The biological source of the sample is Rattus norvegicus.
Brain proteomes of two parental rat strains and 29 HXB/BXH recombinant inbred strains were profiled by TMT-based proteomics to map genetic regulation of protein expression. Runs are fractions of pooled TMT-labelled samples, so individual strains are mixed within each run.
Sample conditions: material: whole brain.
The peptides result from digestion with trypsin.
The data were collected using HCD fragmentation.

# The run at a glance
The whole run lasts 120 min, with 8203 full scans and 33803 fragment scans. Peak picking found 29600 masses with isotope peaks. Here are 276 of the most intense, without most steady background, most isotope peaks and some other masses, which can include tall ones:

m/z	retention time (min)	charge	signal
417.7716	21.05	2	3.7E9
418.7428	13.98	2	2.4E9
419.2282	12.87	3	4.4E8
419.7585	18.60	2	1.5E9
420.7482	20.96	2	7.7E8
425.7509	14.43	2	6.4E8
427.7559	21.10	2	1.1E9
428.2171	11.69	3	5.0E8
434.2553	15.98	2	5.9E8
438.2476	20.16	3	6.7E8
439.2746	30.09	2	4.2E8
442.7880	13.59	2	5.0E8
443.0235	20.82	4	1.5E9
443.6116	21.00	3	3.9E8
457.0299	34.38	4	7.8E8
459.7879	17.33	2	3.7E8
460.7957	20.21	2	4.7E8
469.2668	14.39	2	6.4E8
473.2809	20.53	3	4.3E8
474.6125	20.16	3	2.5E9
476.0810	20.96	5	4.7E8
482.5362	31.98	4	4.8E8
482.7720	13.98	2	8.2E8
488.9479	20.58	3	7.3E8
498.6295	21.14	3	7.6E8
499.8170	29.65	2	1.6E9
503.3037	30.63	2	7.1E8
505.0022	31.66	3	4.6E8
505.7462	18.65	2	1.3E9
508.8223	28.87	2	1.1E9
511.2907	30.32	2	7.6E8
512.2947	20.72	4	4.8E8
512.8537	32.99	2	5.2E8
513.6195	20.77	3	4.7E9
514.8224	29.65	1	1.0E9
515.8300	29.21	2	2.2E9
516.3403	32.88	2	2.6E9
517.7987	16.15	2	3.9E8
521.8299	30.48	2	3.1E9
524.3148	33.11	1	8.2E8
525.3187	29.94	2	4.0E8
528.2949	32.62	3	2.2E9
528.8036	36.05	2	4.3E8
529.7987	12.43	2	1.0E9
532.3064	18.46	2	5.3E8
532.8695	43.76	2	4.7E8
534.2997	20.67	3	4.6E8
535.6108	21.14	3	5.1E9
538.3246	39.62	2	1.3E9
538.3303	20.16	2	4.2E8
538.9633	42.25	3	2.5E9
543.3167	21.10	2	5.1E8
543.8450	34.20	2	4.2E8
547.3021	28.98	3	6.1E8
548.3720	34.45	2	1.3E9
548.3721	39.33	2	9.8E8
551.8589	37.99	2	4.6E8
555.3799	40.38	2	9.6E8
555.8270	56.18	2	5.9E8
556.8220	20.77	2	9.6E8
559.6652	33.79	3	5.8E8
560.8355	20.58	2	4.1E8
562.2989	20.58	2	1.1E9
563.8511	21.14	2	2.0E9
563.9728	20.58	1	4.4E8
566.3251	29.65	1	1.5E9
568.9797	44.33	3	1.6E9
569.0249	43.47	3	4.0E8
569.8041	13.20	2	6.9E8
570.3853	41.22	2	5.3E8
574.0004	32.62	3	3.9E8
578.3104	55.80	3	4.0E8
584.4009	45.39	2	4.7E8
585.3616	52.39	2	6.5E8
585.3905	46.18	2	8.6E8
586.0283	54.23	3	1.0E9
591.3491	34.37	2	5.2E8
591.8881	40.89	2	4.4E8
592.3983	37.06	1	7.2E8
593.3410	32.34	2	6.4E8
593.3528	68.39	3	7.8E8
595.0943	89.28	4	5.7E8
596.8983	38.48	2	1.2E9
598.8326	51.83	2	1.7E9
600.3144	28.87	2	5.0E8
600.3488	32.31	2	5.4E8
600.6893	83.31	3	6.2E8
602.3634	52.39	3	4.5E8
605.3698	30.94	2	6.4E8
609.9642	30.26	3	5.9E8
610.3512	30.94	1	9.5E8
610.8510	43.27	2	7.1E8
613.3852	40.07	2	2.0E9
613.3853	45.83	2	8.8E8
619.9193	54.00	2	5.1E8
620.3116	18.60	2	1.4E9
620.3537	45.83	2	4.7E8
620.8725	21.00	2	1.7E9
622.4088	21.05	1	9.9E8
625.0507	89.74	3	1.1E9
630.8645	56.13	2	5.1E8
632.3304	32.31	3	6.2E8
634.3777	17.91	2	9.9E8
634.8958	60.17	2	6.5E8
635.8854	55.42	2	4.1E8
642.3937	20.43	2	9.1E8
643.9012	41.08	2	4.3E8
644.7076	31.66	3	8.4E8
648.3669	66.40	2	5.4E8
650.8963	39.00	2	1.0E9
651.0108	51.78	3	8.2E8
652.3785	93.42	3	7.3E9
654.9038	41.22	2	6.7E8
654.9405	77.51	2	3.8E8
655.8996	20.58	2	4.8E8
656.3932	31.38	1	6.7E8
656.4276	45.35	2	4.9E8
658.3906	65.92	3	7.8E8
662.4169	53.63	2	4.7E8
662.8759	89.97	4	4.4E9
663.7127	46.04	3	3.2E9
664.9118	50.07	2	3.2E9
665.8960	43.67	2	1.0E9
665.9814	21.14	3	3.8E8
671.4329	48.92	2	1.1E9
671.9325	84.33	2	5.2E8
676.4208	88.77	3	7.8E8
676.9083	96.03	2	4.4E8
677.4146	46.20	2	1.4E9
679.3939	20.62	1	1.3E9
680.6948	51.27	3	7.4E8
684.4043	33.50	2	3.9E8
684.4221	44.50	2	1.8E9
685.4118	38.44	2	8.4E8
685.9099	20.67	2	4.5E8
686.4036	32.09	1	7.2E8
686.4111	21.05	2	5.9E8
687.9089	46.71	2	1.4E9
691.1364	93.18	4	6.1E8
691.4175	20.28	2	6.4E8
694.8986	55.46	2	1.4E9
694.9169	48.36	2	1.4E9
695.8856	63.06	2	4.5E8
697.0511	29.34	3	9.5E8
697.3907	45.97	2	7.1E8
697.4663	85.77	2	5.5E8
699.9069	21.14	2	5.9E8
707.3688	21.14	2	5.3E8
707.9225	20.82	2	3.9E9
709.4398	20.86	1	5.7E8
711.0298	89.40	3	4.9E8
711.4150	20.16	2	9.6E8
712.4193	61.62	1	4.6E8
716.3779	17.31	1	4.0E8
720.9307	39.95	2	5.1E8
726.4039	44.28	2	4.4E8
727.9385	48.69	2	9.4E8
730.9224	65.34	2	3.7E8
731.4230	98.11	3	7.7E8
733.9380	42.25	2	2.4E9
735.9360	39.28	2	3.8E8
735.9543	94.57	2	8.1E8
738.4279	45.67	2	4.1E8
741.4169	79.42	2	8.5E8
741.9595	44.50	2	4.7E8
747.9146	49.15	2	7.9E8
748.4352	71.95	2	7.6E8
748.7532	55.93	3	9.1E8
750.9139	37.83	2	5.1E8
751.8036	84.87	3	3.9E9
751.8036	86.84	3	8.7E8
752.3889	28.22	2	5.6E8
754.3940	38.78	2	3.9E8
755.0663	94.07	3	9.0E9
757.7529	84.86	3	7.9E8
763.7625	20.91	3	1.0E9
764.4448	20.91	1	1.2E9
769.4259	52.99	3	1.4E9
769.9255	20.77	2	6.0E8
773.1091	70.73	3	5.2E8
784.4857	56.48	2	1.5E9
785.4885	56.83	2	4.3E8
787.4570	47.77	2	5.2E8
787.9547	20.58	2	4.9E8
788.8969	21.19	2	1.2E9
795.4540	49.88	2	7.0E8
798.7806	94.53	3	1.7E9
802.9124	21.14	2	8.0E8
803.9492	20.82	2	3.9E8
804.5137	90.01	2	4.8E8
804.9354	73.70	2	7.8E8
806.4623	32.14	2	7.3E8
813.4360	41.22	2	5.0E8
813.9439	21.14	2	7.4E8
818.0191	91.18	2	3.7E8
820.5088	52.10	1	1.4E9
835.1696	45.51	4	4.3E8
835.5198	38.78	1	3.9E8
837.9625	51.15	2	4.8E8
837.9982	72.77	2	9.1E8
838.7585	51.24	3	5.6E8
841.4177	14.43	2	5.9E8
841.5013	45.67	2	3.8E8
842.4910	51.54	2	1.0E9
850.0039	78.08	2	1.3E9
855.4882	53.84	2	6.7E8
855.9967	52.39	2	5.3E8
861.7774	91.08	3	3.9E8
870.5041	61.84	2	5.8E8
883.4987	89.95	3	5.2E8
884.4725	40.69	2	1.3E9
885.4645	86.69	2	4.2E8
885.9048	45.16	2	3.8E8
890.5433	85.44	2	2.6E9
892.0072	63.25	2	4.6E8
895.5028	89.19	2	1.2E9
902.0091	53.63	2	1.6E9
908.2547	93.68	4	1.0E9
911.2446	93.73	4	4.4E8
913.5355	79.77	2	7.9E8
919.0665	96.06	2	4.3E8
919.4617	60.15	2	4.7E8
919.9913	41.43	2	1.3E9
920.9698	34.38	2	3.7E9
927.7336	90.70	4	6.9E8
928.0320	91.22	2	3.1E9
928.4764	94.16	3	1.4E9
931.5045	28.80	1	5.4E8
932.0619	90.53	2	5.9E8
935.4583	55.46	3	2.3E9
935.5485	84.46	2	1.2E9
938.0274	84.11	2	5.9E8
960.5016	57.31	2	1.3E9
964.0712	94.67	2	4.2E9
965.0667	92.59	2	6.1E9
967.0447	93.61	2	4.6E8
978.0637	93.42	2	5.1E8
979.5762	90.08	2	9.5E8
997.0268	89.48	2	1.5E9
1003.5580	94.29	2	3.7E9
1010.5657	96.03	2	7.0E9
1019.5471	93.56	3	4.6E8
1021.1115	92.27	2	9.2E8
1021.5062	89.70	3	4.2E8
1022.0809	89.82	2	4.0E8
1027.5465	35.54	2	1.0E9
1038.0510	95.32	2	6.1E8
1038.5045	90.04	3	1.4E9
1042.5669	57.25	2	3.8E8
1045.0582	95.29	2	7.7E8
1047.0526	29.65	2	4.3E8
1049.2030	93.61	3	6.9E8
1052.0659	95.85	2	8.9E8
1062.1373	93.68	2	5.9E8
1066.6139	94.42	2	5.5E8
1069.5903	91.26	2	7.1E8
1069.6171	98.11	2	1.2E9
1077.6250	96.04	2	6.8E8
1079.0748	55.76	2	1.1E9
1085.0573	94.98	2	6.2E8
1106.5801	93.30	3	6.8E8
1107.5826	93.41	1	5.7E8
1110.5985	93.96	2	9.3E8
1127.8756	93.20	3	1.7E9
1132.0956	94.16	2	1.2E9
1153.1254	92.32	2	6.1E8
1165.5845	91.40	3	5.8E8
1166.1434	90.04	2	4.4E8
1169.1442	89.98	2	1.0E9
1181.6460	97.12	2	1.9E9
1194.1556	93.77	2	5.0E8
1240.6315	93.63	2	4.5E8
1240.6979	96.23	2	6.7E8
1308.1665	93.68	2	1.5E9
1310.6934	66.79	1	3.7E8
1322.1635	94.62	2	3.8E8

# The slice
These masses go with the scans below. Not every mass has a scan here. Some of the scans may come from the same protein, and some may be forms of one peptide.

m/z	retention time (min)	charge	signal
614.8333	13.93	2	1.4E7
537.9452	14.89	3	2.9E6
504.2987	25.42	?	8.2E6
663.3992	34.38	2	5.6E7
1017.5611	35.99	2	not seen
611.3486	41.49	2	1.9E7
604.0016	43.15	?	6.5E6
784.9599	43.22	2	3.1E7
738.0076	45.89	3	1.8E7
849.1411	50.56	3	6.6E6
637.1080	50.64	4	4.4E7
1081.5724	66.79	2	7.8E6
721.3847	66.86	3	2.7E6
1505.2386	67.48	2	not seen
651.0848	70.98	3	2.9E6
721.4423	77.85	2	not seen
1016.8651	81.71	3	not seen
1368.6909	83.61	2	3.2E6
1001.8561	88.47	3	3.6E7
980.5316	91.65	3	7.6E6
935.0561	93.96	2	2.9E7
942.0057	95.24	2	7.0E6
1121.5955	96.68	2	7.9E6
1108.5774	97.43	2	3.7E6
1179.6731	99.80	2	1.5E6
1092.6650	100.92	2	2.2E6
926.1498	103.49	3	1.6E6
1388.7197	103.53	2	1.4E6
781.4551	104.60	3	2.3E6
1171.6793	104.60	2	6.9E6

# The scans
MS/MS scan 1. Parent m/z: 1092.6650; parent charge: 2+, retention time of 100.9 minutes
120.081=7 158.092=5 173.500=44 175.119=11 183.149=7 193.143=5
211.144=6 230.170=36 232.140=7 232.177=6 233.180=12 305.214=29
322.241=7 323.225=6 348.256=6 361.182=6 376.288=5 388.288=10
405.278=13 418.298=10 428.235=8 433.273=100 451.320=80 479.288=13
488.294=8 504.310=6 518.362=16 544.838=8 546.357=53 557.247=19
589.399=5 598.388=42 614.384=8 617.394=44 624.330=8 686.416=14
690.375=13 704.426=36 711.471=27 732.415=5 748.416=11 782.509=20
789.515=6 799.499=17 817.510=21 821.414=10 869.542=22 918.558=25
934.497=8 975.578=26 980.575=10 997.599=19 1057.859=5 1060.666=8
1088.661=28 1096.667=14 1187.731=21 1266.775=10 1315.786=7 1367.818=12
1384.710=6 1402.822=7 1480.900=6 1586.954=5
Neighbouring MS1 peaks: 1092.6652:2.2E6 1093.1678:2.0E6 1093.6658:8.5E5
Annotated peaks: y1 +K[TMTpro] = 451.320 | y2 +F = 598.388 | y3 +L = 711.471 | y4 +A = 782.509 | y5 +S = 869.542 | y6 +Q = 997.599 | y7 +V = 1096.667 | y9 +GL = 1266.775 | y10 +T = 1367.818 | y11 +L = 1480.900 | b1 +[TMTpro]-Q = 433.273 | b2 +I = 546.357 | b3 +A = 617.394 | b4 +S = 704.426 | b5 +L = 817.510 | b6 +T = 918.558 | b7 +G = 975.578 | b8 +L = 1088.661 | b9 +V = 1187.731 | b10 +Q = 1315.786 | b11 +S = 1402.822 | b13 +AL = 1586.954 | y6-17 = 980.575 | b4-18 = 686.416 | b5-18 = 799.499 | a1 = 405.278 | a2 = 518.362 | a3 = 589.399 | a5 = 789.515 | a8 = 1060.666 | F immonium = 120.081 | intact tag = 305.214
Best candidate: [TMTpro]-QIASLTGLVQSALFK[TMTpro], almost certain, 99%

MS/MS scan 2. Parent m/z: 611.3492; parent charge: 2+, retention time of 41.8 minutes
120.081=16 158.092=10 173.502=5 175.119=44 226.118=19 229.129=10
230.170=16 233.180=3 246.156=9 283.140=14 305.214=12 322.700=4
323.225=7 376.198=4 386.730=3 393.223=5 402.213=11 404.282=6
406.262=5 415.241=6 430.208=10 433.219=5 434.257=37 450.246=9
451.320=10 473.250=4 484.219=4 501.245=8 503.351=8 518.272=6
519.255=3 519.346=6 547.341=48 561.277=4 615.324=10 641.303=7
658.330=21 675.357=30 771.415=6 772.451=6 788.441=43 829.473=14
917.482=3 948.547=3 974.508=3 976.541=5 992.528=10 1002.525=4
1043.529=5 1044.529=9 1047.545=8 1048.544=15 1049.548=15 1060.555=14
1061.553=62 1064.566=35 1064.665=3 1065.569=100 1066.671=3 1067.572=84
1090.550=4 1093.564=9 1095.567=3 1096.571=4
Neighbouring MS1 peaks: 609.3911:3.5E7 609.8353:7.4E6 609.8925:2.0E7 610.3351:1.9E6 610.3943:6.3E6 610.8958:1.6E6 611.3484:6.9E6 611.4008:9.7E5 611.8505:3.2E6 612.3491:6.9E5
Annotated peaks: y1 +R = 175.119 | y2 +A = 246.156 | y3 +F = 393.223 | y4 +G = 450.246 | y6 +QP = 675.357 | y7 +I = 788.441 | b1 +[TMTpro]-E = 434.257 | b2 +I = 547.341 | b4 +QP = 772.451 | b5 +G = 829.473 | b6 +F = 976.541 | y1-17 = 158.092 | y2-17 = 229.129 | y3-17 = 376.198 | y4-17 = 433.219 | y6-17 = 658.330 | y7-17 = 771.415 | a1 = 406.262 | a2 = 519.346 | a6 = 948.547 | internal QPG = 283.140 | internal QPGF = 430.208 | F immonium = 120.081 | intact tag = 305.214
Best candidate: [TMTpro]-EIQPGFAR, less likely, 25% / [TMTpro]-EIPQGAFR, less likely, 25% / [TMTpro]-EIQPGAFR, less likely, 25%
Two adjacent residues could be the other way round.

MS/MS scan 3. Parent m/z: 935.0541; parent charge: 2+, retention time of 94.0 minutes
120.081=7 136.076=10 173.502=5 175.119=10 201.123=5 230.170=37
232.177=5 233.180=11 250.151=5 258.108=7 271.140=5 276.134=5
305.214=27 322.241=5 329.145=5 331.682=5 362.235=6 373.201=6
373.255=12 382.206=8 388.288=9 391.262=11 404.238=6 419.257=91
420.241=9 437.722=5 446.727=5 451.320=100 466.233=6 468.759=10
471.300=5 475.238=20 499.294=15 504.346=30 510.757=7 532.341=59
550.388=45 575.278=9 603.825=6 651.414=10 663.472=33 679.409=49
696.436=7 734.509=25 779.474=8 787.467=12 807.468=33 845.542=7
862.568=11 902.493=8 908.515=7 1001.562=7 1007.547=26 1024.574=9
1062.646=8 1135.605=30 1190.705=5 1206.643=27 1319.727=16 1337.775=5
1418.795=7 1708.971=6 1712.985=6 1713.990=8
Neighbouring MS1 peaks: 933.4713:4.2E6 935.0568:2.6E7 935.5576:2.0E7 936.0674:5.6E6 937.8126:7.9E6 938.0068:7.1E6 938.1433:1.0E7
Annotated peaks: y1 +K[TMTpro] = 451.320 | y2 +V = 550.388 | y3 +L = 663.472 | y4 +A = 734.509 | y5 +Q = 862.568 | y7 +EA = 1062.646 | y8 +Q = 1190.705 | y9 +F = 1337.775 | b1 +[TMTpro]-N = 419.257 | b2 +I = 532.341 | b3 +F = 679.409 | b4 +Q = 807.468 | b6 +EA = 1007.547 | b7 +Q = 1135.605 | b8 +A = 1206.643 | b9 +L = 1319.727 | b10 +V = 1418.795 | y5-17 = 845.542 | a1 = 391.262 | a2 = 504.346 | a3 = 651.414 | a4 = 779.474 | internal QE = 258.108 | internal AQA = 271.140 | internal FQ = 276.134 | internal QEA = 329.145 | F immonium = 120.081 | intact tag = 305.214
Best candidate: [TMTpro]-NIFQEAQALVK[TMTpro], almost certain, 99%

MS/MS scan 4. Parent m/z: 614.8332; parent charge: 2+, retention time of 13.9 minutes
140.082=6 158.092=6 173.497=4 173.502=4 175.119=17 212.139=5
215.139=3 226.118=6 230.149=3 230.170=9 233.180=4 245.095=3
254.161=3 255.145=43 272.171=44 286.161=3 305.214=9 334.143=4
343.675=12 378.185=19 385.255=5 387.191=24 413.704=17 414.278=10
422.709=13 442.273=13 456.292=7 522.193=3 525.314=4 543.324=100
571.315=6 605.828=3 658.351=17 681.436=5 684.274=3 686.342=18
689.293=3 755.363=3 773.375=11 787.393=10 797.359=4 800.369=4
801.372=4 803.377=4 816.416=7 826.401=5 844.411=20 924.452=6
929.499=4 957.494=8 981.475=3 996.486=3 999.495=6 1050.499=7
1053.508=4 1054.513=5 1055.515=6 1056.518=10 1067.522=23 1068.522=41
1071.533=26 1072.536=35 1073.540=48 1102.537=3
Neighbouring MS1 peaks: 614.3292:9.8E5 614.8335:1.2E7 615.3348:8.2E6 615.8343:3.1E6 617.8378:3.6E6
Annotated peaks: y1 +R = 175.119 | y2 +P = 272.171 | y3 +I = 385.255 | y4 +A = 456.292 | y5 +S = 543.324 | y6 +D = 658.351 | y7 +E = 787.393 | b1 +[TMTpro]-H = 442.273 | b2 +E = 571.315 | b3 +D = 686.342 | b4 +S = 773.375 | b4^2 = 387.191 | b5 +A = 844.411 | b5^2 = 422.709 | b6 +I = 957.494 | y1-17 = 158.092 | y2-18 = 254.161 | y2-17 = 255.145 | y5-18 = 525.314 | b4-18 = 755.363 | b4-18^2 = 378.185 | b5-18 = 826.401 | b5-18^2 = 413.704 | a1 = 414.278 | a5 = 816.416 | a6 = 929.499 | p-18^2 = 605.828 | intact tag = 305.214
Best candidate: [TMTpro]-HEDSAIPR, almost certain, 99%

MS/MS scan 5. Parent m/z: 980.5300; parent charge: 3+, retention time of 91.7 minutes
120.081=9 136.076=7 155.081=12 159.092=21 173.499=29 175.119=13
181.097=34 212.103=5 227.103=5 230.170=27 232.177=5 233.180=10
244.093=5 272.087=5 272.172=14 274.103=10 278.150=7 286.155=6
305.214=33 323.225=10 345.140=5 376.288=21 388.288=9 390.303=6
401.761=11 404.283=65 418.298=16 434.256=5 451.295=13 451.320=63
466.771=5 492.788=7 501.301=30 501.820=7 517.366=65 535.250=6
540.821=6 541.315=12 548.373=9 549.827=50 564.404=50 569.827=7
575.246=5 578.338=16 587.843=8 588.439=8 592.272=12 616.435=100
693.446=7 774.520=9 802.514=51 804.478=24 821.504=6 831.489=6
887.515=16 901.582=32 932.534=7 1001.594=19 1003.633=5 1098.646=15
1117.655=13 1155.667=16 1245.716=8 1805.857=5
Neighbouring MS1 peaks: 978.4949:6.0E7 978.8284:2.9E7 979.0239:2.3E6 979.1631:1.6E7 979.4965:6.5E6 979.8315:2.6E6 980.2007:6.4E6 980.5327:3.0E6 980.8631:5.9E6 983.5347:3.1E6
Annotated peaks: y1 +K[TMTpro] = 451.320 | y2 +L = 564.404 | y3 +E = 693.446 | y4 +Q = 821.504 | b1 +[TMTpro]-V = 404.283 | b2 +L = 517.366 | b3 +V = 616.435 | b4 +W = 802.514 | b5 +V = 901.582 | b7 +TD = 1117.655 | b9 +GA = 1245.716 | y4-17 = 804.478 | y6-64 = 1001.594 | y7-64 = 1098.646 | y8-64 = 1155.667 | a1 = 376.288 | a3 = 588.439 | a4 = 774.520 | internal GP = 155.081 | internal DGA = 244.093 | internal TDG = 274.103 | internal VW = 286.155 | internal TDGA = 345.140 | W immonium = 159.092 | intact tag = 305.214
Best candidate: [TMTpro]-VLVWVTDGASSDSVGPPM[Oxidation]QELK[TMTpro], almost certain, 99%

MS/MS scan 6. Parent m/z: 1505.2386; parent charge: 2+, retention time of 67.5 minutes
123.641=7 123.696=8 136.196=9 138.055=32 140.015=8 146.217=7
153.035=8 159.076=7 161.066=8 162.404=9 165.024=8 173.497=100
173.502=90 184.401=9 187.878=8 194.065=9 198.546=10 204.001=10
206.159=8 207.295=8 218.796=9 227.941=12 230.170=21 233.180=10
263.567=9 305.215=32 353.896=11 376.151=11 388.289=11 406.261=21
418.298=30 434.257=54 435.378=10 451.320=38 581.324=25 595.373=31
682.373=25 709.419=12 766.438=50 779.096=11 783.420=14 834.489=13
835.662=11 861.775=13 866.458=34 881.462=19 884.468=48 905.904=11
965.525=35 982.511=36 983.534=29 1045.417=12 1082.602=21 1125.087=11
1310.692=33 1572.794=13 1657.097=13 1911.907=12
Annotated peaks: y1 +K[TMTpro] = 451.320 | y3 +GS = 595.373 | y4 +N = 709.419 | y5 +G = 766.438 | y6 +D = 881.462 | y7 +T = 982.511 | b1 +[TMTpro]-E = 434.257 | b2 +F = 581.324 | b3 +T = 682.373 | b4 +T = 783.420 | b5 +T = 884.468 | b6 +V = 983.534 | b7 +V = 1082.602 | b5-18 = 866.458 | b6-18 = 965.525 | a1 = 406.261 | intact tag = 305.215
Best candidate: [TMTpro]-EFTTTVVSC[Carbamidomethyl]C[Carbamidomethyl]PAELQTDGNGSK[TMTpro], almost certain, 99%

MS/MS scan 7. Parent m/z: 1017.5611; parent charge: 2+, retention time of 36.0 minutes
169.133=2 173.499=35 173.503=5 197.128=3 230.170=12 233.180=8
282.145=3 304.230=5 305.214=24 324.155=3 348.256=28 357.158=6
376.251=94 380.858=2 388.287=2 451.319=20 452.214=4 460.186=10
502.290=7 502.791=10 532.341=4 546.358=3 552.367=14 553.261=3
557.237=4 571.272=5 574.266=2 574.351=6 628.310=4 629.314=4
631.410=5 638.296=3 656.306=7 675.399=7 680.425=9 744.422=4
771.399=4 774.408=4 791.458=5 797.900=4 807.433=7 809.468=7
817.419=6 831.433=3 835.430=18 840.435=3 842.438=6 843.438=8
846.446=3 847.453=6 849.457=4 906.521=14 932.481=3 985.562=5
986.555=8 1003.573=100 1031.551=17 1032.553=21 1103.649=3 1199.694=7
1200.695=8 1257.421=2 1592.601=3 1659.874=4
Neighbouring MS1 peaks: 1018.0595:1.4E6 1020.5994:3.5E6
Annotated peaks: y1 +K[TMTpro] = 451.319 | y2 +T = 552.367 | y3 +Q = 680.425 | y4 +E = 809.468 | y5 +P = 906.521 | y6 +P = 1003.573 | y6^2 = 502.290 | y8 +PV = 1199.694 | b1 +[TMTpro]-A = 376.251 | b3 +PT = 574.351 | b4 +T = 675.399 | b5 +C[Carbamidomethyl] = 835.430 | b6 +P = 932.481 | b7 +V = 1031.551 | y4-18 = 791.458 | y6-18 = 985.562 | y6-17 = 986.555 | b5-18 = 817.419 | a1 = 348.256 | a3 = 546.358 | a5 = 807.433 | internal PV-28 = 169.133 | internal PV = 197.128 | internal PPE = 324.155 | internal C[Carbamidomethyl]PV = 357.158 | internal PPEQ = 452.214 | internal PTTC[Carbamidomethyl] = 460.186 | internal PPEQT = 553.261 | internal PTTC[Carbamidomethyl]P = 557.237 | internal PTTC[Carbamidomethyl]PV = 656.306 | intact tag = 305.214 | b7 13C = 1032.553 | y8 13C = 1200.695
Best candidate: [TMTpro]-APTTC[Carbamidomethyl]PVPPEQTK[TMTpro], almost certain, 99%

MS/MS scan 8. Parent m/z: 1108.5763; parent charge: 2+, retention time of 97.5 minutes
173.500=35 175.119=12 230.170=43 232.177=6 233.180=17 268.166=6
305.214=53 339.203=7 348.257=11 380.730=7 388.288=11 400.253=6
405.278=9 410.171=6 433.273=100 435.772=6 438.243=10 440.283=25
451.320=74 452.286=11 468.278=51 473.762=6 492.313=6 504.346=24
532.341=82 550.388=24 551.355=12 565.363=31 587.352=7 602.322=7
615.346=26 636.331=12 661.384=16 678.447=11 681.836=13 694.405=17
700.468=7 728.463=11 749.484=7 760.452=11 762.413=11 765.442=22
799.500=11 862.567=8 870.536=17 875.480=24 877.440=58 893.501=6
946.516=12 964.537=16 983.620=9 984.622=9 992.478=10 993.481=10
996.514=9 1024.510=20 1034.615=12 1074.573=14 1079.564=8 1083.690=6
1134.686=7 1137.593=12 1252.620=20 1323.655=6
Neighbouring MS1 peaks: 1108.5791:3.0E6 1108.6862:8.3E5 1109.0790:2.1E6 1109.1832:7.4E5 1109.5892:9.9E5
Annotated peaks: y1 +K[TMTpro] = 451.320 | y2 +N = 565.363 | y3 +E = 694.405 | y4 +A = 765.442 | y5 +Q = 893.501 | y6 +A = 964.537 | y7 +D = 1079.564 | b1 +[TMTpro]-Y = 468.278 | b2 +F = 615.346 | b3 +F = 762.413 | b4 +D = 877.440 | b5 +F = 1024.510 | b6 +L = 1137.593 | b7 +D = 1252.620 | b8 +A = 1323.655 | a1 = 440.283 | a2 = 587.352 | a5 = 996.514 | internal FFD = 410.171 | intact tag = 305.214
Best candidate: [TMTpro]-YFFDFLDAQAENK[TMTpro], almost certain, 99%

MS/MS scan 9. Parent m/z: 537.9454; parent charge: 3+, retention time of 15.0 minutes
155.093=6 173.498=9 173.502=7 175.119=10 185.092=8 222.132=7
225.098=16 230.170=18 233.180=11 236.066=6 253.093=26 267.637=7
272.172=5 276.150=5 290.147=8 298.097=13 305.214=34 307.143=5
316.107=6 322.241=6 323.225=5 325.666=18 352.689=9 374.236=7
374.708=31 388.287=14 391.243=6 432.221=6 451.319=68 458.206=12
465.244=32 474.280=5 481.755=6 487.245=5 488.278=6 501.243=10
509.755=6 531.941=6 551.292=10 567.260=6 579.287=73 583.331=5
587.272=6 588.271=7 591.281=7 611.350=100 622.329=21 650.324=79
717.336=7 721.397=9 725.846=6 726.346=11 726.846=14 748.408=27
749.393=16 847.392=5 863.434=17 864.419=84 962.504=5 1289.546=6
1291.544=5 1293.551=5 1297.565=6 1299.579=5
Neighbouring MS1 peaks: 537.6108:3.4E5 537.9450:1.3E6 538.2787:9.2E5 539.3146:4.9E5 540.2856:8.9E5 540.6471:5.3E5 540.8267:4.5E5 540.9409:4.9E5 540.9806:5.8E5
Annotated peaks: y1 +K[TMTpro] = 451.319 | y2 +C[Carbamidomethyl] = 611.350 | y3 +H = 748.408 | y3^2 = 374.708 | y4 +D = 863.434 | y4^2 = 432.221 | y5 +V = 962.504 | y5^2 = 481.755 | b1 +[TMTpro]-C[Carbamidomethyl] = 465.244 | b2 +N = 579.287 | b3 +A = 650.324 | b4 +V = 749.393 | b5 +D = 864.419 | b6^2 +H = 501.243 | b5-17 = 847.392 | a2 = 551.292 | a3 = 622.329 | a4 = 721.397 | p-18^3 = 531.941 | internal DH-28 = 225.098 | internal DH = 253.093 | internal HC[Carbamidomethyl] = 298.097 | intact tag = 305.214
Best candidate: [TMTpro]-C[Carbamidomethyl]NAVDHC[Carbamidomethyl]K[TMTpro], almost certain, 99%

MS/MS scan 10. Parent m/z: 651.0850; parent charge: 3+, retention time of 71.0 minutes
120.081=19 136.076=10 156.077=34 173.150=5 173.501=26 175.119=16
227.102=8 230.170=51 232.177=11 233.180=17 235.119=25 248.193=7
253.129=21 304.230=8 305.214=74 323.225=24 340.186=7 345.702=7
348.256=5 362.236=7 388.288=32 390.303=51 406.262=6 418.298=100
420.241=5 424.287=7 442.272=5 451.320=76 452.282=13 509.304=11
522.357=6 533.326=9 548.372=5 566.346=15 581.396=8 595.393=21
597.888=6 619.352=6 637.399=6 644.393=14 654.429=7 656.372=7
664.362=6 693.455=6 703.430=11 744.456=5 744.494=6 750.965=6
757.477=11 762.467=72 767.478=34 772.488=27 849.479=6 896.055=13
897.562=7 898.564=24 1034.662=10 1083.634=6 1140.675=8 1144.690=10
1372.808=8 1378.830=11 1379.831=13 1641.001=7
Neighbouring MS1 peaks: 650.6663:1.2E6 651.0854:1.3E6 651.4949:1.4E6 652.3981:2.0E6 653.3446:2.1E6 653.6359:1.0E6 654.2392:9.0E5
Annotated peaks: y1 +K[TMTpro] = 451.320 | y2 +D = 566.346 | y4 +PV = 762.467 | y5^2 +K[TMTpro] = 597.888 | y6^2 +L = 654.429 | y8^2 +PE = 767.478 | b1 +[TMTpro]-L = 418.298 | b3 +PE = 644.393 | b4 +L = 757.477 | b5^2 +K[TMTpro] = 595.393 | b7^2 +PV = 693.455 | b8^2 +D = 750.965 | y4-18 = 744.456 | a1 = 390.303 | internal PEL = 340.186 | internal PELK[TMTpro] = 772.488 | intact tag = 305.214
Best candidate: [TMTpro]-LPELK[TMTpro]PVDK[TMTpro], almost certain, 99%

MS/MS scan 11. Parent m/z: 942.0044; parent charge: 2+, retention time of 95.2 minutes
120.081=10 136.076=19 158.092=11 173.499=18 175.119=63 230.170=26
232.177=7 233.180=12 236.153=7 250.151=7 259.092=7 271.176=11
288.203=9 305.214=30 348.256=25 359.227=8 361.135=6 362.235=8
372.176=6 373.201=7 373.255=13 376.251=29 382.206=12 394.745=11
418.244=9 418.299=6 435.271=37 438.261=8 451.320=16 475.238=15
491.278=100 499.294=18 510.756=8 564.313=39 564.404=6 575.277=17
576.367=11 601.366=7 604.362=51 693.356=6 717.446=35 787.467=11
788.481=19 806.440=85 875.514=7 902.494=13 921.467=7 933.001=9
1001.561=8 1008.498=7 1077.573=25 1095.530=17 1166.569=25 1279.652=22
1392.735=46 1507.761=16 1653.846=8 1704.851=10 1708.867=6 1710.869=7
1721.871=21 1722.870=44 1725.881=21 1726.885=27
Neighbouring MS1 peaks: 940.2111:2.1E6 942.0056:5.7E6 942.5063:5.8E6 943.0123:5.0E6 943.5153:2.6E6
Annotated peaks: y1 +R = 175.119 | y2 +L = 288.203 | y3 +F = 435.271 | y4 +E = 564.313 | y5 +E = 693.356 | y6 +I = 806.440 | y7 +D = 921.467 | y8 +S = 1008.498 | y9 +S = 1095.530 | y10 +A = 1166.569 | y11 +I = 1279.652 | y12 +I = 1392.735 | y13 +D = 1507.761 | b1 +[TMTpro]-A = 376.251 | b2 +D = 491.278 | b3 +I = 604.362 | b4 +I = 717.446 | b5 +A = 788.481 | b6 +S = 875.514 | b8 +SD = 1077.573 | y1-17 = 158.092 | y2-17 = 271.176 | y3-17 = 418.244 | y10-17^2 = 575.277 | a1 = 348.256 | a3 = 576.367 | p-18^2 = 933.001 | internal EE = 259.092 | internal ASSD = 361.135 | internal IEE = 372.176 | F immonium = 120.081 | intact tag = 305.214
Best candidate: [TMTpro]-ADIIASSDIEEFLR, almost certain, 99%

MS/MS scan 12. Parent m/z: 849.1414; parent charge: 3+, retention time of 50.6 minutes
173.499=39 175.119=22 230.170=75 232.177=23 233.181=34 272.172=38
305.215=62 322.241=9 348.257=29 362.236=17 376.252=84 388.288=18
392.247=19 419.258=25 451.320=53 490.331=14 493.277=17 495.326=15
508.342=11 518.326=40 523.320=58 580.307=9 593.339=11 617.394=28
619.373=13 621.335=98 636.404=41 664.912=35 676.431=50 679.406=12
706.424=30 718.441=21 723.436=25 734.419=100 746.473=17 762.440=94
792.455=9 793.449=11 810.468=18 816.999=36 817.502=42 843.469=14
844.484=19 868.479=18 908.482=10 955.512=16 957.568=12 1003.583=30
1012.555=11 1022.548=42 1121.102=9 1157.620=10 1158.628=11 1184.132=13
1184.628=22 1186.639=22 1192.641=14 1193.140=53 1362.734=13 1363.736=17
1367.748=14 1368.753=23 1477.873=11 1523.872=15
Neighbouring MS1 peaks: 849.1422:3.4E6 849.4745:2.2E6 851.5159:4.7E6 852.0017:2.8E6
Annotated peaks: y1 +K[TMTpro] = 451.320 | y2 +G = 508.342 | y4 +GN = 679.406 | y5 +N = 793.449 | y7 +PI = 1003.583 | y11 = 1523.872 | y11^2 = 762.440 | y13^2 +PD = 868.479 | y15^2 +SS = 955.512 | b1 +[TMTpro]-A = 376.252 | b2 +F = 523.320 | b3 +L = 636.404 | b4 +S = 723.436 | b5 +S = 810.468 | b7 +PD = 1022.548 | b8^2 +H = 580.307 | y2-18 = 490.331 | b5-18 = 792.455 | a1 = 348.257 | a2 = 495.326 | p-17^3 = 843.469 | intact tag = 305.215
Best candidate: [TMTpro]-AFLSSPDHLNRPINGNGK[TMTpro], almost certain, 99%

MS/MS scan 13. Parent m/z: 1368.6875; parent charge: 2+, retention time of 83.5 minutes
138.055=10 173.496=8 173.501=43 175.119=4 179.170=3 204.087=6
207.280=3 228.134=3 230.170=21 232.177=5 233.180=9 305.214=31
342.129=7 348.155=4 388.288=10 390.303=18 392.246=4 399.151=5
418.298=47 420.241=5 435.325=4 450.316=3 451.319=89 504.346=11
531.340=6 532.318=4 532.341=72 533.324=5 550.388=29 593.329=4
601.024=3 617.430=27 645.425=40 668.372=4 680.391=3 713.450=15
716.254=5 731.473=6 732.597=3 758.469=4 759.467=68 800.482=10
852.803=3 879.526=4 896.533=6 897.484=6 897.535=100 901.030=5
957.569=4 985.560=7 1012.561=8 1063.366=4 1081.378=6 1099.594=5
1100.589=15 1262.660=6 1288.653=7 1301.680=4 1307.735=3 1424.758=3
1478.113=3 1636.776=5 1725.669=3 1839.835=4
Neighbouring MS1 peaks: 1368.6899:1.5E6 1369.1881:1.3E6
Annotated peaks: y1 +K[TMTpro] = 451.319 | y2 +V = 550.388 | y3 +Y = 713.450 | y4 +S = 800.482 | y5 +P = 897.535 | y6 +D = 1012.561 | y7 +S = 1099.594 | y8 +Y = 1262.660 | y12 = 1636.776 | b1 +[TMTpro]-L = 418.298 | b2 +N = 532.341 | b3 +I = 645.425 | b4 +N = 759.467 | b6 +PE = 985.560 | b7 +D = 1100.589 | b9 +GM = 1288.653 | b14 = 1839.835 | y5-18 = 879.526 | a1 = 390.303 | a2 = 504.346 | a3 = 617.430 | a4 = 731.473 | a6 = 957.569 | internal NI = 228.134 | internal PED = 342.129 | internal PSY = 348.155 | internal PEDG = 399.151 | intact tag = 305.214
Best candidate: [TMTpro]-LNINPEDGMADYSDPSYVK[TMTpro], almost certain, 99%

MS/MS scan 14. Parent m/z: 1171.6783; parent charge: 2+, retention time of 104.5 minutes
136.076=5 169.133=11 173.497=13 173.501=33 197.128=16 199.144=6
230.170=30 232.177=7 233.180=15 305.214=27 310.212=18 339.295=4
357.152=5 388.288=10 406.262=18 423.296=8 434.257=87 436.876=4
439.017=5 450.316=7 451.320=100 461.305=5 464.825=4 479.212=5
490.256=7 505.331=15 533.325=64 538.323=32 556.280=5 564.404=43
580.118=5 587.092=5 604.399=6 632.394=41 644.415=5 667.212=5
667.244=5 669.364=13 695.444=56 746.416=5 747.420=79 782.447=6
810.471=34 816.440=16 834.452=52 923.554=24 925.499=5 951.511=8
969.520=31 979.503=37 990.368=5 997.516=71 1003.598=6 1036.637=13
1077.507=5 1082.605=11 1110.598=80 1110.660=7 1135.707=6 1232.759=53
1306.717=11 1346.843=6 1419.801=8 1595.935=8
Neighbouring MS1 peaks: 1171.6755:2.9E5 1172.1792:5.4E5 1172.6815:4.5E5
Annotated peaks: y1 +K[TMTpro] = 451.320 | y2 +I = 564.404 | y3 +M = 695.444 | y4 +D = 810.471 | y5 +L = 923.554 | y6 +I = 1036.637 | y7 +V = 1135.707 | y8 +P = 1232.759 | y11 +SYL = 1595.935 | b1 +[TMTpro]-E = 434.257 | b2 +V = 533.325 | b3 +V = 632.394 | b4 +D = 747.420 | b5 +S = 834.452 | b6 +Y = 997.516 | b7 +L = 1110.598 | b9 +PV = 1306.717 | b10 +I = 1419.801 | b5-18 = 816.440 | b6-18 = 979.503 | a1 = 406.262 | a2 = 505.331 | a3 = 604.399 | a6 = 969.520 | a7 = 1082.605 | internal PV-28 = 169.133 | internal PV = 197.128 | internal VV = 199.144 | internal LPV = 310.212 | internal LPVI = 423.296 | internal DSYL = 479.212 | internal PVILD = 538.323 | internal PVILDM = 669.364 | Y immonium = 136.076 | intact tag = 305.214
Best candidate: [TMTpro]-EVVDSYLPVILDMIK[TMTpro], almost certain, 99%

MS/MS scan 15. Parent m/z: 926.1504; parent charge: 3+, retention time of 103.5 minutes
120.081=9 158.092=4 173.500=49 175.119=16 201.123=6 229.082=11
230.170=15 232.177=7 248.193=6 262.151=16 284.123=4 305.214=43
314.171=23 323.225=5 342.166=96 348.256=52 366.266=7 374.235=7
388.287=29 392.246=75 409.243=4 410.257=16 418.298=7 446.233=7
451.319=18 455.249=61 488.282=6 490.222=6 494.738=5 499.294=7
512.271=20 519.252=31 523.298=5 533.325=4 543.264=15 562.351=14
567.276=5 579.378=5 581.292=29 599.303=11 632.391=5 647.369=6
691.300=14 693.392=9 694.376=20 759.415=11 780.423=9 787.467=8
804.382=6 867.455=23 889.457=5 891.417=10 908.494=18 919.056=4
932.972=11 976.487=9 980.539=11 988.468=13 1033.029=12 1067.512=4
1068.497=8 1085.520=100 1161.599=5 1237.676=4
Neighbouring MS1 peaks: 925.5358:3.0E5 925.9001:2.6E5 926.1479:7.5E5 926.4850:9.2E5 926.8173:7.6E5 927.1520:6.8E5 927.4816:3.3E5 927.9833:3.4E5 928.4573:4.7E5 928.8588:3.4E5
Annotated peaks: y1 +R = 175.119 | y2 +S = 262.151 | y4 +QE = 519.252 | y6 +GD = 691.300 | y7 +L = 804.382 | y8 +S = 891.417 | y9 +P = 988.468 | y9^2 = 494.738 | y10 +P = 1085.520 | y10^2 = 543.264 | y11^2 +K[TMTpro] = 759.415 | y13^2 +ME = 889.457 | y14^2 +S = 932.972 | y15^2 +S = 976.487 | y16^2 +L = 1033.029 | y19^2 +GSI = 1161.599 | b2 +[Acetyl]-AD = 229.082 | b3 +L = 342.166 | b4 +L = 455.249 | b5 +G = 512.271 | b6 +S = 599.303 | y1-17 = 158.092 | y10-18 = 1067.512 | y10-17 = 1068.497 | b6-18 = 581.292 | b7-18 = 694.376 | a3 = 314.171 | internal SI = 201.123 | internal EK[TMTpro] = 562.351 | internal PPSLGD = 567.276 | internal MEK[TMTpro] = 693.392 | internal SMEK[TMTpro] = 780.423 | intact tag = 305.214
Best candidate: [Acetyl]-ADLLGSILSSMEK[TMTpro]PPSLGDQESR, almost certain, 99%

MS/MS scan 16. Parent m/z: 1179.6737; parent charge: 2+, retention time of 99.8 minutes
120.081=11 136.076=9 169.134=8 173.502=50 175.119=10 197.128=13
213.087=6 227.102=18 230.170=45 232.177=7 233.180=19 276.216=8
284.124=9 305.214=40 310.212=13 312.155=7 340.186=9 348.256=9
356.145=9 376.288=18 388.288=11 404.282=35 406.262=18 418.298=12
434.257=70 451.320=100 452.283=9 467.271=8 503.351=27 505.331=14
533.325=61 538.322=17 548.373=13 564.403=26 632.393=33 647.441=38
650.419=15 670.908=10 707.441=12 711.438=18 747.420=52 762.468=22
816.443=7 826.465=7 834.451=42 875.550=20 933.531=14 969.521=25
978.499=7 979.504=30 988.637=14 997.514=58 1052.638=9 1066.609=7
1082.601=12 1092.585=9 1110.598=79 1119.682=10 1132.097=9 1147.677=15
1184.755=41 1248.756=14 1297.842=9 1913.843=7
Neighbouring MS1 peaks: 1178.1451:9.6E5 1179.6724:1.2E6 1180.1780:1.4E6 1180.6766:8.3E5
Compared with scan 14, the neutral mass is about 15.99 Da heavier. Shared peaks include that scan's b2, b3, b4, b5, b6, b7, y1 and y2. Shifted by that mass: that scan's y3 to 711.438, y4 to 826.465, y6 to 1052.638, y8 to 1248.756.
Annotated peaks: y1 +K[TMTpro] = 451.320 | y2 +I = 564.403 | y3 +M[Oxidation] = 711.438 | y4 +D = 826.465 | y6 +IL = 1052.638 | y8 +PV = 1248.756 | b1 +[TMTpro]-E = 434.257 | b2 +V = 533.325 | b3 +V = 632.393 | b4 +D = 747.420 | b5 +S = 834.451 | b6 +Y = 997.514 | b7 +L = 1110.598 | y3-64 = 647.441 | y4-64 = 762.468 | y5-64 = 875.550 | y6-64 = 988.637 | y8-64 = 1184.755 | y9-64 = 1297.842 | b5-18 = 816.443 | b6-18 = 979.504 | b7-18 = 1092.585 | a1 = 406.262 | a2 = 505.331 | a6 = 969.521 | a7 = 1082.601 | p-64^2 = 1147.677 | internal PV-28 = 169.134 | internal PV = 197.128 | internal LPV = 310.212 | internal PVILD = 538.322 | Y immonium = 136.076 | intact tag = 305.214
Best candidate: [TMTpro]-EVVDSYLPVILDM[Oxidation]IK[TMTpro], almost certain, 99%

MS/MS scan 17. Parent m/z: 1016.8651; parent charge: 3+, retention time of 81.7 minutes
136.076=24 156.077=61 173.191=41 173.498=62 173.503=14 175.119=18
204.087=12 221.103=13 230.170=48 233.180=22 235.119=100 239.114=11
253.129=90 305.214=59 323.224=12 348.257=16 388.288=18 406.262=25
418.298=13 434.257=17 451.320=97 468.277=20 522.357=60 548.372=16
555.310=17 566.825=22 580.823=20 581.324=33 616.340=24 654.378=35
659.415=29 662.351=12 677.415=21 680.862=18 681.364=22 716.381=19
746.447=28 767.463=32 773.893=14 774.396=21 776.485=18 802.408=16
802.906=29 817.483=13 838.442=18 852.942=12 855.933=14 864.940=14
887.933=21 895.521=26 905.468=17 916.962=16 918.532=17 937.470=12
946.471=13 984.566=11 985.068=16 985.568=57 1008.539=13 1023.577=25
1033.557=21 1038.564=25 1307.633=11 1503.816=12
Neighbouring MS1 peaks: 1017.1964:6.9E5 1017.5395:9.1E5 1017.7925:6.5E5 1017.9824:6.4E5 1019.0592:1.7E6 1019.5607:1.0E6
Annotated peaks: y1 +K[TMTpro] = 451.320 | y2 +A = 522.357 | y3 +H = 659.415 | y4 +S = 746.447 | y5 +A = 817.483 | y6 +T = 918.532 | y7 +D = 1033.557 | b1 +[TMTpro]-Y = 468.277 | b2 +S = 555.310 | b3 +V = 654.378 | b4 +L = 767.463 | b5 +Q = 895.521 | b6 +Q = 1023.577 | b7^2 +H = 580.823 | b8^2 +A = 616.340 | b9^2 +E = 680.862 | b10^2 +A = 716.381 | b11^2 +D = 773.893 | b12^2 +G = 802.408 | Y immonium = 136.076 | intact tag = 305.214 | b9^2 13C = 681.364 | b11^2 13C = 774.396 | b12^2 13C = 802.906
Best candidate: [TMTpro]-YSVLQQHAEADGVEALDTASHAK[TMTpro], almost certain, 99%

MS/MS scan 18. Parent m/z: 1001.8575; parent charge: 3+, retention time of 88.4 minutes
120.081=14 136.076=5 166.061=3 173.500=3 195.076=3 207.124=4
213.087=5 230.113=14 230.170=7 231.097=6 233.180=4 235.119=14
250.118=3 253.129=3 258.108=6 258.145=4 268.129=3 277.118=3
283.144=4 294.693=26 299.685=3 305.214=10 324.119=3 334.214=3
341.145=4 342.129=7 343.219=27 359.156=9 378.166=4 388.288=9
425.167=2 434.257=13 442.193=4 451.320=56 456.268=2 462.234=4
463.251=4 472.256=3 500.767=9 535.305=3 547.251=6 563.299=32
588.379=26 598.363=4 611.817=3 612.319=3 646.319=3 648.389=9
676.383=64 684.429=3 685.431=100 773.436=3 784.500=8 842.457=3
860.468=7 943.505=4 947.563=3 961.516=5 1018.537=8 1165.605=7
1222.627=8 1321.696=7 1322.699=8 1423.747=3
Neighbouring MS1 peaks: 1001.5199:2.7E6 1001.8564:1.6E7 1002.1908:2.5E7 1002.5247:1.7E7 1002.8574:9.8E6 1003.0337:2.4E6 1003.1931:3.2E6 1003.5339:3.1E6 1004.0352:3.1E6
Annotated peaks: y1 +K[TMTpro] = 451.320 | y2 +H = 588.379 | y2^2 = 294.693 | y3 +P = 685.431 | y3^2 = 343.219 | y4 +V = 784.500 | y5 +Y = 947.563 | b1 +[TMTpro]-E = 434.257 | b2 +E = 563.299 | b3 +L = 676.383 | b4 +P = 773.436 | b5 +S = 860.468 | b6 +T = 961.516 | b7 +G = 1018.537 | b8 +F = 1165.605 | b9 +G = 1222.627 | b10 +V = 1321.696 | b5-18 = 842.457 | b6-18 = 943.505 | a2 = 535.305 | a3 = 648.389 | internal PH-28 = 207.124 | internal ET-18 = 213.087 | internal TQ = 230.113 | internal ET = 231.097 | internal PH = 235.119 | internal QE = 258.108 | internal GVT = 258.145 | internal EF = 277.118 | internal TQE-18 = 341.145 | internal TQE = 359.156 | internal TEF = 378.166 | internal PSTGFG = 547.251 | F immonium = 120.081 | Y immonium = 136.076 | intact tag = 305.214 | b10 13C = 1322.699
Best candidate: [TMTpro]-EELPSTGFGVTQETEFYVPHK[TMTpro], almost certain, 99%

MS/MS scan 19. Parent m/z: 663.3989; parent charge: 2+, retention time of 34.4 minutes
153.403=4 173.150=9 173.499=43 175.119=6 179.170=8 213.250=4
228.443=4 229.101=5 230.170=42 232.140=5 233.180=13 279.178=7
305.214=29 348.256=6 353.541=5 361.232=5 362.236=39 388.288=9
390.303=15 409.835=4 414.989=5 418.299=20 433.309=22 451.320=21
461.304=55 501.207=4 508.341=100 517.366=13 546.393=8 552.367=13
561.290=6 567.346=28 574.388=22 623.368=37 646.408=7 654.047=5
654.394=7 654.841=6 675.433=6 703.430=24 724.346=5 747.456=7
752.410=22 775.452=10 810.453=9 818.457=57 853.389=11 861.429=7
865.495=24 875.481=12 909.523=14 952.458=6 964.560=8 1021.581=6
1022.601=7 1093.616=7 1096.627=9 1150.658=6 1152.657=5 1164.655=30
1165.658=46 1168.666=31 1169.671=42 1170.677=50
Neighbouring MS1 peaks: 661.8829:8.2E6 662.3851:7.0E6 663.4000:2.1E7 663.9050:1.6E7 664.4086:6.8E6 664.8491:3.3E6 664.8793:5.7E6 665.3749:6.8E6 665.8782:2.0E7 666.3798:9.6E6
Annotated peaks: y1 +K[TMTpro] = 451.320 | y2 +G = 508.341 | y3 +D = 623.368 | y4 +E = 752.410 | y5 +L = 865.495 | y6 +V = 964.560 | b1 +[TMTpro]-G = 362.236 | b2 +V = 461.304 | b3 +L = 574.388 | b4 +E = 703.430 | b5 +D = 818.457 | b6 +G = 875.481 | a2 = 433.309 | a3 = 546.393 | a4 = 675.433 | p-18^2 = 654.394 | intact tag = 305.214
Best candidate: [TMTpro]-GVLEDGK[TMTpro], almost certain, 99%

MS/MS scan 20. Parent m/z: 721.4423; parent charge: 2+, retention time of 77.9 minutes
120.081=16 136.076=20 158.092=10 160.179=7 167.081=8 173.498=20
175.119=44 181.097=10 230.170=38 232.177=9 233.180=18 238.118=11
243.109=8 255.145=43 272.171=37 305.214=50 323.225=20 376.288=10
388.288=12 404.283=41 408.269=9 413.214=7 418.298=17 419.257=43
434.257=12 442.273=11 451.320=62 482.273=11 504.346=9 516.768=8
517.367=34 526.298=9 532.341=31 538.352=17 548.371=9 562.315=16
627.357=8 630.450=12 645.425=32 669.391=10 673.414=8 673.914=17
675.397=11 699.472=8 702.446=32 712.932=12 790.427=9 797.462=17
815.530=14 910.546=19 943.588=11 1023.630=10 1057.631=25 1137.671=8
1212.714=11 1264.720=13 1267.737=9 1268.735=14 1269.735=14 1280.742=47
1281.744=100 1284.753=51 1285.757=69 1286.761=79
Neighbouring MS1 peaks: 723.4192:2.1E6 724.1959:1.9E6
Annotated peaks: y1 +R = 175.119 | y2 +P = 272.171 | y5 +QNI = 627.357 | y7 +GL = 797.462 | y8 +L = 910.546 | y9 +L = 1023.630 | b1 +[TMTpro]-N = 419.257 | b2 +L = 532.341 | b3 +L = 645.425 | b4 +G = 702.446 | b5 +L = 815.530 | b6 +Q = 943.588 | b7 +N = 1057.631 | y1-17 = 158.092 | y2-17 = 255.145 | y4-17 = 482.273 | a2 = 504.346 | p-17^2 = 712.932 | internal GLQN = 413.214 | intact tag = 305.214
Best candidate: [TMTpro]-NLLGLQNIPR, almost certain, 99%

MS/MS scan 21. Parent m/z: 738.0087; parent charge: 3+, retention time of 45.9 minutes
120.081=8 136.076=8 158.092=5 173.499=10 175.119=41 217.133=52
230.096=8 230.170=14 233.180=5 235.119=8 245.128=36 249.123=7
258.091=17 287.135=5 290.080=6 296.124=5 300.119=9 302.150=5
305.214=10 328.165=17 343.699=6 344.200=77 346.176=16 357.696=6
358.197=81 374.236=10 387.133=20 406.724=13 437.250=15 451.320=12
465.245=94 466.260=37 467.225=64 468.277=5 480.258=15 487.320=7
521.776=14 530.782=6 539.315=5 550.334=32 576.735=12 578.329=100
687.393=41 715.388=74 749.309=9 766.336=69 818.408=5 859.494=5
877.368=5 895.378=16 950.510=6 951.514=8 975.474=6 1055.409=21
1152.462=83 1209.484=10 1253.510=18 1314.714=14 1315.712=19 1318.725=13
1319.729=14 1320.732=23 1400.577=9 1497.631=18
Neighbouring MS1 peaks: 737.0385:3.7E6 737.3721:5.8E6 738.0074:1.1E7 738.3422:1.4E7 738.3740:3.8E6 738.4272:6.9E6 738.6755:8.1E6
Annotated peaks: y1 +R = 175.119 | y3 +YE = 467.225 | y6 +PSD = 766.336 | y7 +E = 895.378 | y8 +C[Carbamidomethyl] = 1055.409 | y9 +P = 1152.462 | y9^2 = 576.735 | y10 +T = 1253.510 | y11 +F = 1400.577 | y12 +P = 1497.631 | b1 +[TMTpro]-C[Carbamidomethyl] = 465.245 | b2 +I = 578.329 | b3 +H = 715.388 | b3^2 = 358.197 | b4^2 +P = 406.724 | b5^2 +F = 480.258 | b6^2 +T = 530.782 | y1-17 = 158.092 | y2-17 = 287.135 | y7-18 = 877.368 | b6-18^2 = 521.776 | a1 = 437.250 | a2 = 550.334 | a3 = 687.393 | internal PF-28 = 217.133 | internal PC[Carbamidomethyl]-28 = 230.096 | internal HP = 235.119 | internal PF = 245.128 | internal FT = 249.123 | internal PC[Carbamidomethyl] = 258.091 | internal C[Carbamidomethyl]E = 290.080 | internal PSD = 300.119 | internal PFT-18 = 328.165 | internal PFT = 346.176 | internal PC[Carbamidomethyl]E = 387.133 | F immonium = 120.081 | Y immonium = 136.076 | intact tag = 305.214
Best candidate: [TMTpro]-C[Carbamidomethyl]IHPFTPC[Carbamidomethyl]EPSDYER, almost certain, 99%

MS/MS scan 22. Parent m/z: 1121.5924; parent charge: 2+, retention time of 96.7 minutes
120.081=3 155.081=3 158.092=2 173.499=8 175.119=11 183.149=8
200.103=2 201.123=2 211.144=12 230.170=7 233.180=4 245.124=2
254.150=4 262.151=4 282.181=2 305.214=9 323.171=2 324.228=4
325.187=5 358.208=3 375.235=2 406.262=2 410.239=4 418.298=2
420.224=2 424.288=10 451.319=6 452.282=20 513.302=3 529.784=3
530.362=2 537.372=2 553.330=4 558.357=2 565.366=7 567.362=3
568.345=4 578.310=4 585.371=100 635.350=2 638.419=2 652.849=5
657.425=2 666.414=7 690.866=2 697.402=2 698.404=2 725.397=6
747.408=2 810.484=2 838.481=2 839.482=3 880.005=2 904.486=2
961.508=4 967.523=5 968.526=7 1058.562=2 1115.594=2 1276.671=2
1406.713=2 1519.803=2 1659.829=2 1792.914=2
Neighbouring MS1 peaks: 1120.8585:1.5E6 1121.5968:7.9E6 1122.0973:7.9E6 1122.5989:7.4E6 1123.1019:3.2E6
Annotated peaks: y1 +R = 175.119 | y2 +S = 262.151 | y3 +I = 375.235 | y5 +PL = 585.371 | b1 +[TMTpro]-F = 452.282 | b2 +L = 565.366 | b3 +C[Carbamidomethyl] = 725.397 | b4 +L = 838.481 | b5 +E = 967.523 | y1-17 = 158.092 | y2-17 = 245.124 | y3-17 = 358.208 | y5-18 = 567.362 | y5-17 = 568.345 | y14-18 = 1659.829 | a1 = 424.288 | a2 = 537.372 | a3 = 697.402 | a4 = 810.484 | internal PL-28 = 183.149 | internal IS = 201.123 | internal PL = 211.144 | internal PLI = 324.228 | F immonium = 120.081 | intact tag = 305.214
Best candidate: [TMTpro]-FLC[Carbamidomethyl]LEFSQVNDPLISR, almost certain, 99%

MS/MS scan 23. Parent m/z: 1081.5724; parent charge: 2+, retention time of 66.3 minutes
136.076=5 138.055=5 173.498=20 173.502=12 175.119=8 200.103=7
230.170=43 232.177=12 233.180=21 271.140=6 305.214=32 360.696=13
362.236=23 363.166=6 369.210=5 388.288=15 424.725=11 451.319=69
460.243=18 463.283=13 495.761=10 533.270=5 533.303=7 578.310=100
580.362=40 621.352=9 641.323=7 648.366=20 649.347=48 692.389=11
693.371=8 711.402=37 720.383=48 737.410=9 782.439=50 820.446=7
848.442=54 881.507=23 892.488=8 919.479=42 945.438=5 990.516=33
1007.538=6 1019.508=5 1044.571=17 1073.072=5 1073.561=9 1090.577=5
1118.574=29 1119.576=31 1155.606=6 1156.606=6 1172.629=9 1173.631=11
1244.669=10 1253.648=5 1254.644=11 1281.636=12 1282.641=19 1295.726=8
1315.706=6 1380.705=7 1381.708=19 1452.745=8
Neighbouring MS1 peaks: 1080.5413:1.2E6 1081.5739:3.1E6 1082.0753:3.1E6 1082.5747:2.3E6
Annotated peaks: y1 +K[TMTpro] = 451.319 | y2 +E = 580.362 | y3 +M = 711.402 | y4 +A = 782.439 | y5 +V = 881.507 | y6 +Y = 1044.571 | y7 +Q = 1172.629 | b1 +[TMTpro]-G = 362.236 | b2 +T = 463.283 | b3 +D = 578.310 | b4 +A = 649.347 | b5 +A = 720.383 | b6 +Q = 848.442 | b7 +A = 919.479 | b8 +A = 990.516 | b9 +Q = 1118.574 | b10 +Y = 1281.636 | b11 +V = 1380.705 | y7-17 = 1155.606 | a4 = 621.352 | a5 = 692.389 | a6 = 820.446 | a9 = 1090.577 | a10 = 1253.648 | internal AQ = 200.103 | internal AAQ = 271.140 | internal AQY = 363.166 | Y immonium = 136.076 | intact tag = 305.214 | b9 13C = 1119.576 | y7-17 13C = 1156.606 | y7 13C = 1173.631
Best candidate: [TMTpro]-GTDAAQAAQYVAMEK[TMTpro], almost certain, 99%

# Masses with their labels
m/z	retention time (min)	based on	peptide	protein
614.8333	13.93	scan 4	[TMTpro]-HEDSAIPR	Cdc5l
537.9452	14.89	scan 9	[TMTpro]-C[Carbamidomethyl]NAVDHC[Carbamidomethyl]K[TMTpro]	Psap
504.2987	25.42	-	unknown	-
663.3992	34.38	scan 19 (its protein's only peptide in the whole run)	[TMTpro]-GVLEDGK[TMTpro]	Dlgap4 (rests on one peptide)
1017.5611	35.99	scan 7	[TMTpro]-APTTC[Carbamidomethyl]PVPPEQTK[TMTpro]	Cdc42bpa
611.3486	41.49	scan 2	[TMTpro]-EIQPGFAR (only a guess)	-
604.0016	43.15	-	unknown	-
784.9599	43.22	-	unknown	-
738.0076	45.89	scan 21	[TMTpro]-C[Carbamidomethyl]IHPFTPC[Carbamidomethyl]EPSDYER	Plxnc1
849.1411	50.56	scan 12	[TMTpro]-AFLSSPDHLNRPINGNGK[TMTpro]	Gstp1
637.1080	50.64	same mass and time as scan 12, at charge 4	[TMTpro]-AFLSSPDHLNRPINGNGK[TMTpro]	Gstp1
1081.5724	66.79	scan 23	[TMTpro]-GTDAAQAAQYVAMEK[TMTpro]	Etl4
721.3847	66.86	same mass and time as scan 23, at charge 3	[TMTpro]-GTDAAQAAQYVAMEK[TMTpro]	Etl4
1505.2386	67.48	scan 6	[TMTpro]-EFTTTVVSC[Carbamidomethyl]C[Carbamidomethyl]PAELQTDGNGSK[TMTpro]	Aarsd1
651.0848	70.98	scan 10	[TMTpro]-LPELK[TMTpro]PVDK[TMTpro]	Abcf3
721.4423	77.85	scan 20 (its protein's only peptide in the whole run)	[TMTpro]-NLLGLQNIPR	Slc26a11 (rests on one peptide)
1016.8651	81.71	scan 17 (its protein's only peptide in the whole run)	[TMTpro]-YSVLQQHAEADGVEALDTASHAK[TMTpro]	Sort1 (rests on one peptide)
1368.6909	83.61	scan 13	[TMTpro]-LNINPEDGMADYSDPSYVK[TMTpro]	Cdc5l
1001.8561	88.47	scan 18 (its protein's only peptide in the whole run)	[TMTpro]-EELPSTGFGVTQETEFYVPHK[TMTpro]	Vwa8 (rests on one peptide)
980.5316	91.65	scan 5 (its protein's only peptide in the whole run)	[TMTpro]-VLVWVTDGASSDSVGPPM[Oxidation]QELK[TMTpro]	Vwa1 (rests on one peptide)
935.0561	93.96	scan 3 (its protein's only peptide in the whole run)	[TMTpro]-NIFQEAQALVK[TMTpro]	Bag5 (rests on one peptide)
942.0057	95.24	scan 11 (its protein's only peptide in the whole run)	[TMTpro]-ADIIASSDIEEFLR	Tyro3 (rests on one peptide)
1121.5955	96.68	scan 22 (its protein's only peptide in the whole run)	[TMTpro]-FLC[Carbamidomethyl]LEFSQVNDPLISR	Coq5 (rests on one peptide)
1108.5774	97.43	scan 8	[TMTpro]-YFFDFLDAQAENK[TMTpro]	Plxnc1
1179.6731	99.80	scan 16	[TMTpro]-EVVDSYLPVILDM[Oxidation]IK[TMTpro]	Psap
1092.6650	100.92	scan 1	[TMTpro]-QIASLTGLVQSALFK[TMTpro]	Etl4
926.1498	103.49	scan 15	[Acetyl]-ADLLGSILSSMEK[TMTpro]PPSLGDQESR	Spag7
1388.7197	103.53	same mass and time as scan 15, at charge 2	[Acetyl]-ADLLGSILSSMEK[TMTpro]PPSLGDQESR	Spag7
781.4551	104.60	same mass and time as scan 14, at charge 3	[TMTpro]-EVVDSYLPVILDMIK[TMTpro]	Psap
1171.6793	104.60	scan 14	[TMTpro]-EVVDSYLPVILDMIK[TMTpro]	Psap

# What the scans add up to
- Scans 1 and 23: 2 peptides of Enhancer trap locus 4 (Etl4, A0A8I6GEH8). These scans cover residues 621-635 and 880-894 of its 1992 residues.
- Scans 4 and 13: 2 peptides of Cell division cycle 5-like protein (Cdc5l, O08837). These scans cover residues 448-466 and 758-765 of its 802 residues.
- Scans 8 and 21: 2 peptides of Plexin C1 (Plxnc1, A0A8I5ZKT8). These scans cover residues 799-813 and 1577-1589 of its 1759 residues.
- Scans 9, 14 and 16: 2 peptides of Prosaposin (Psap, P10960). These scans cover residues 108-122 and 542-549 of its 554 residues.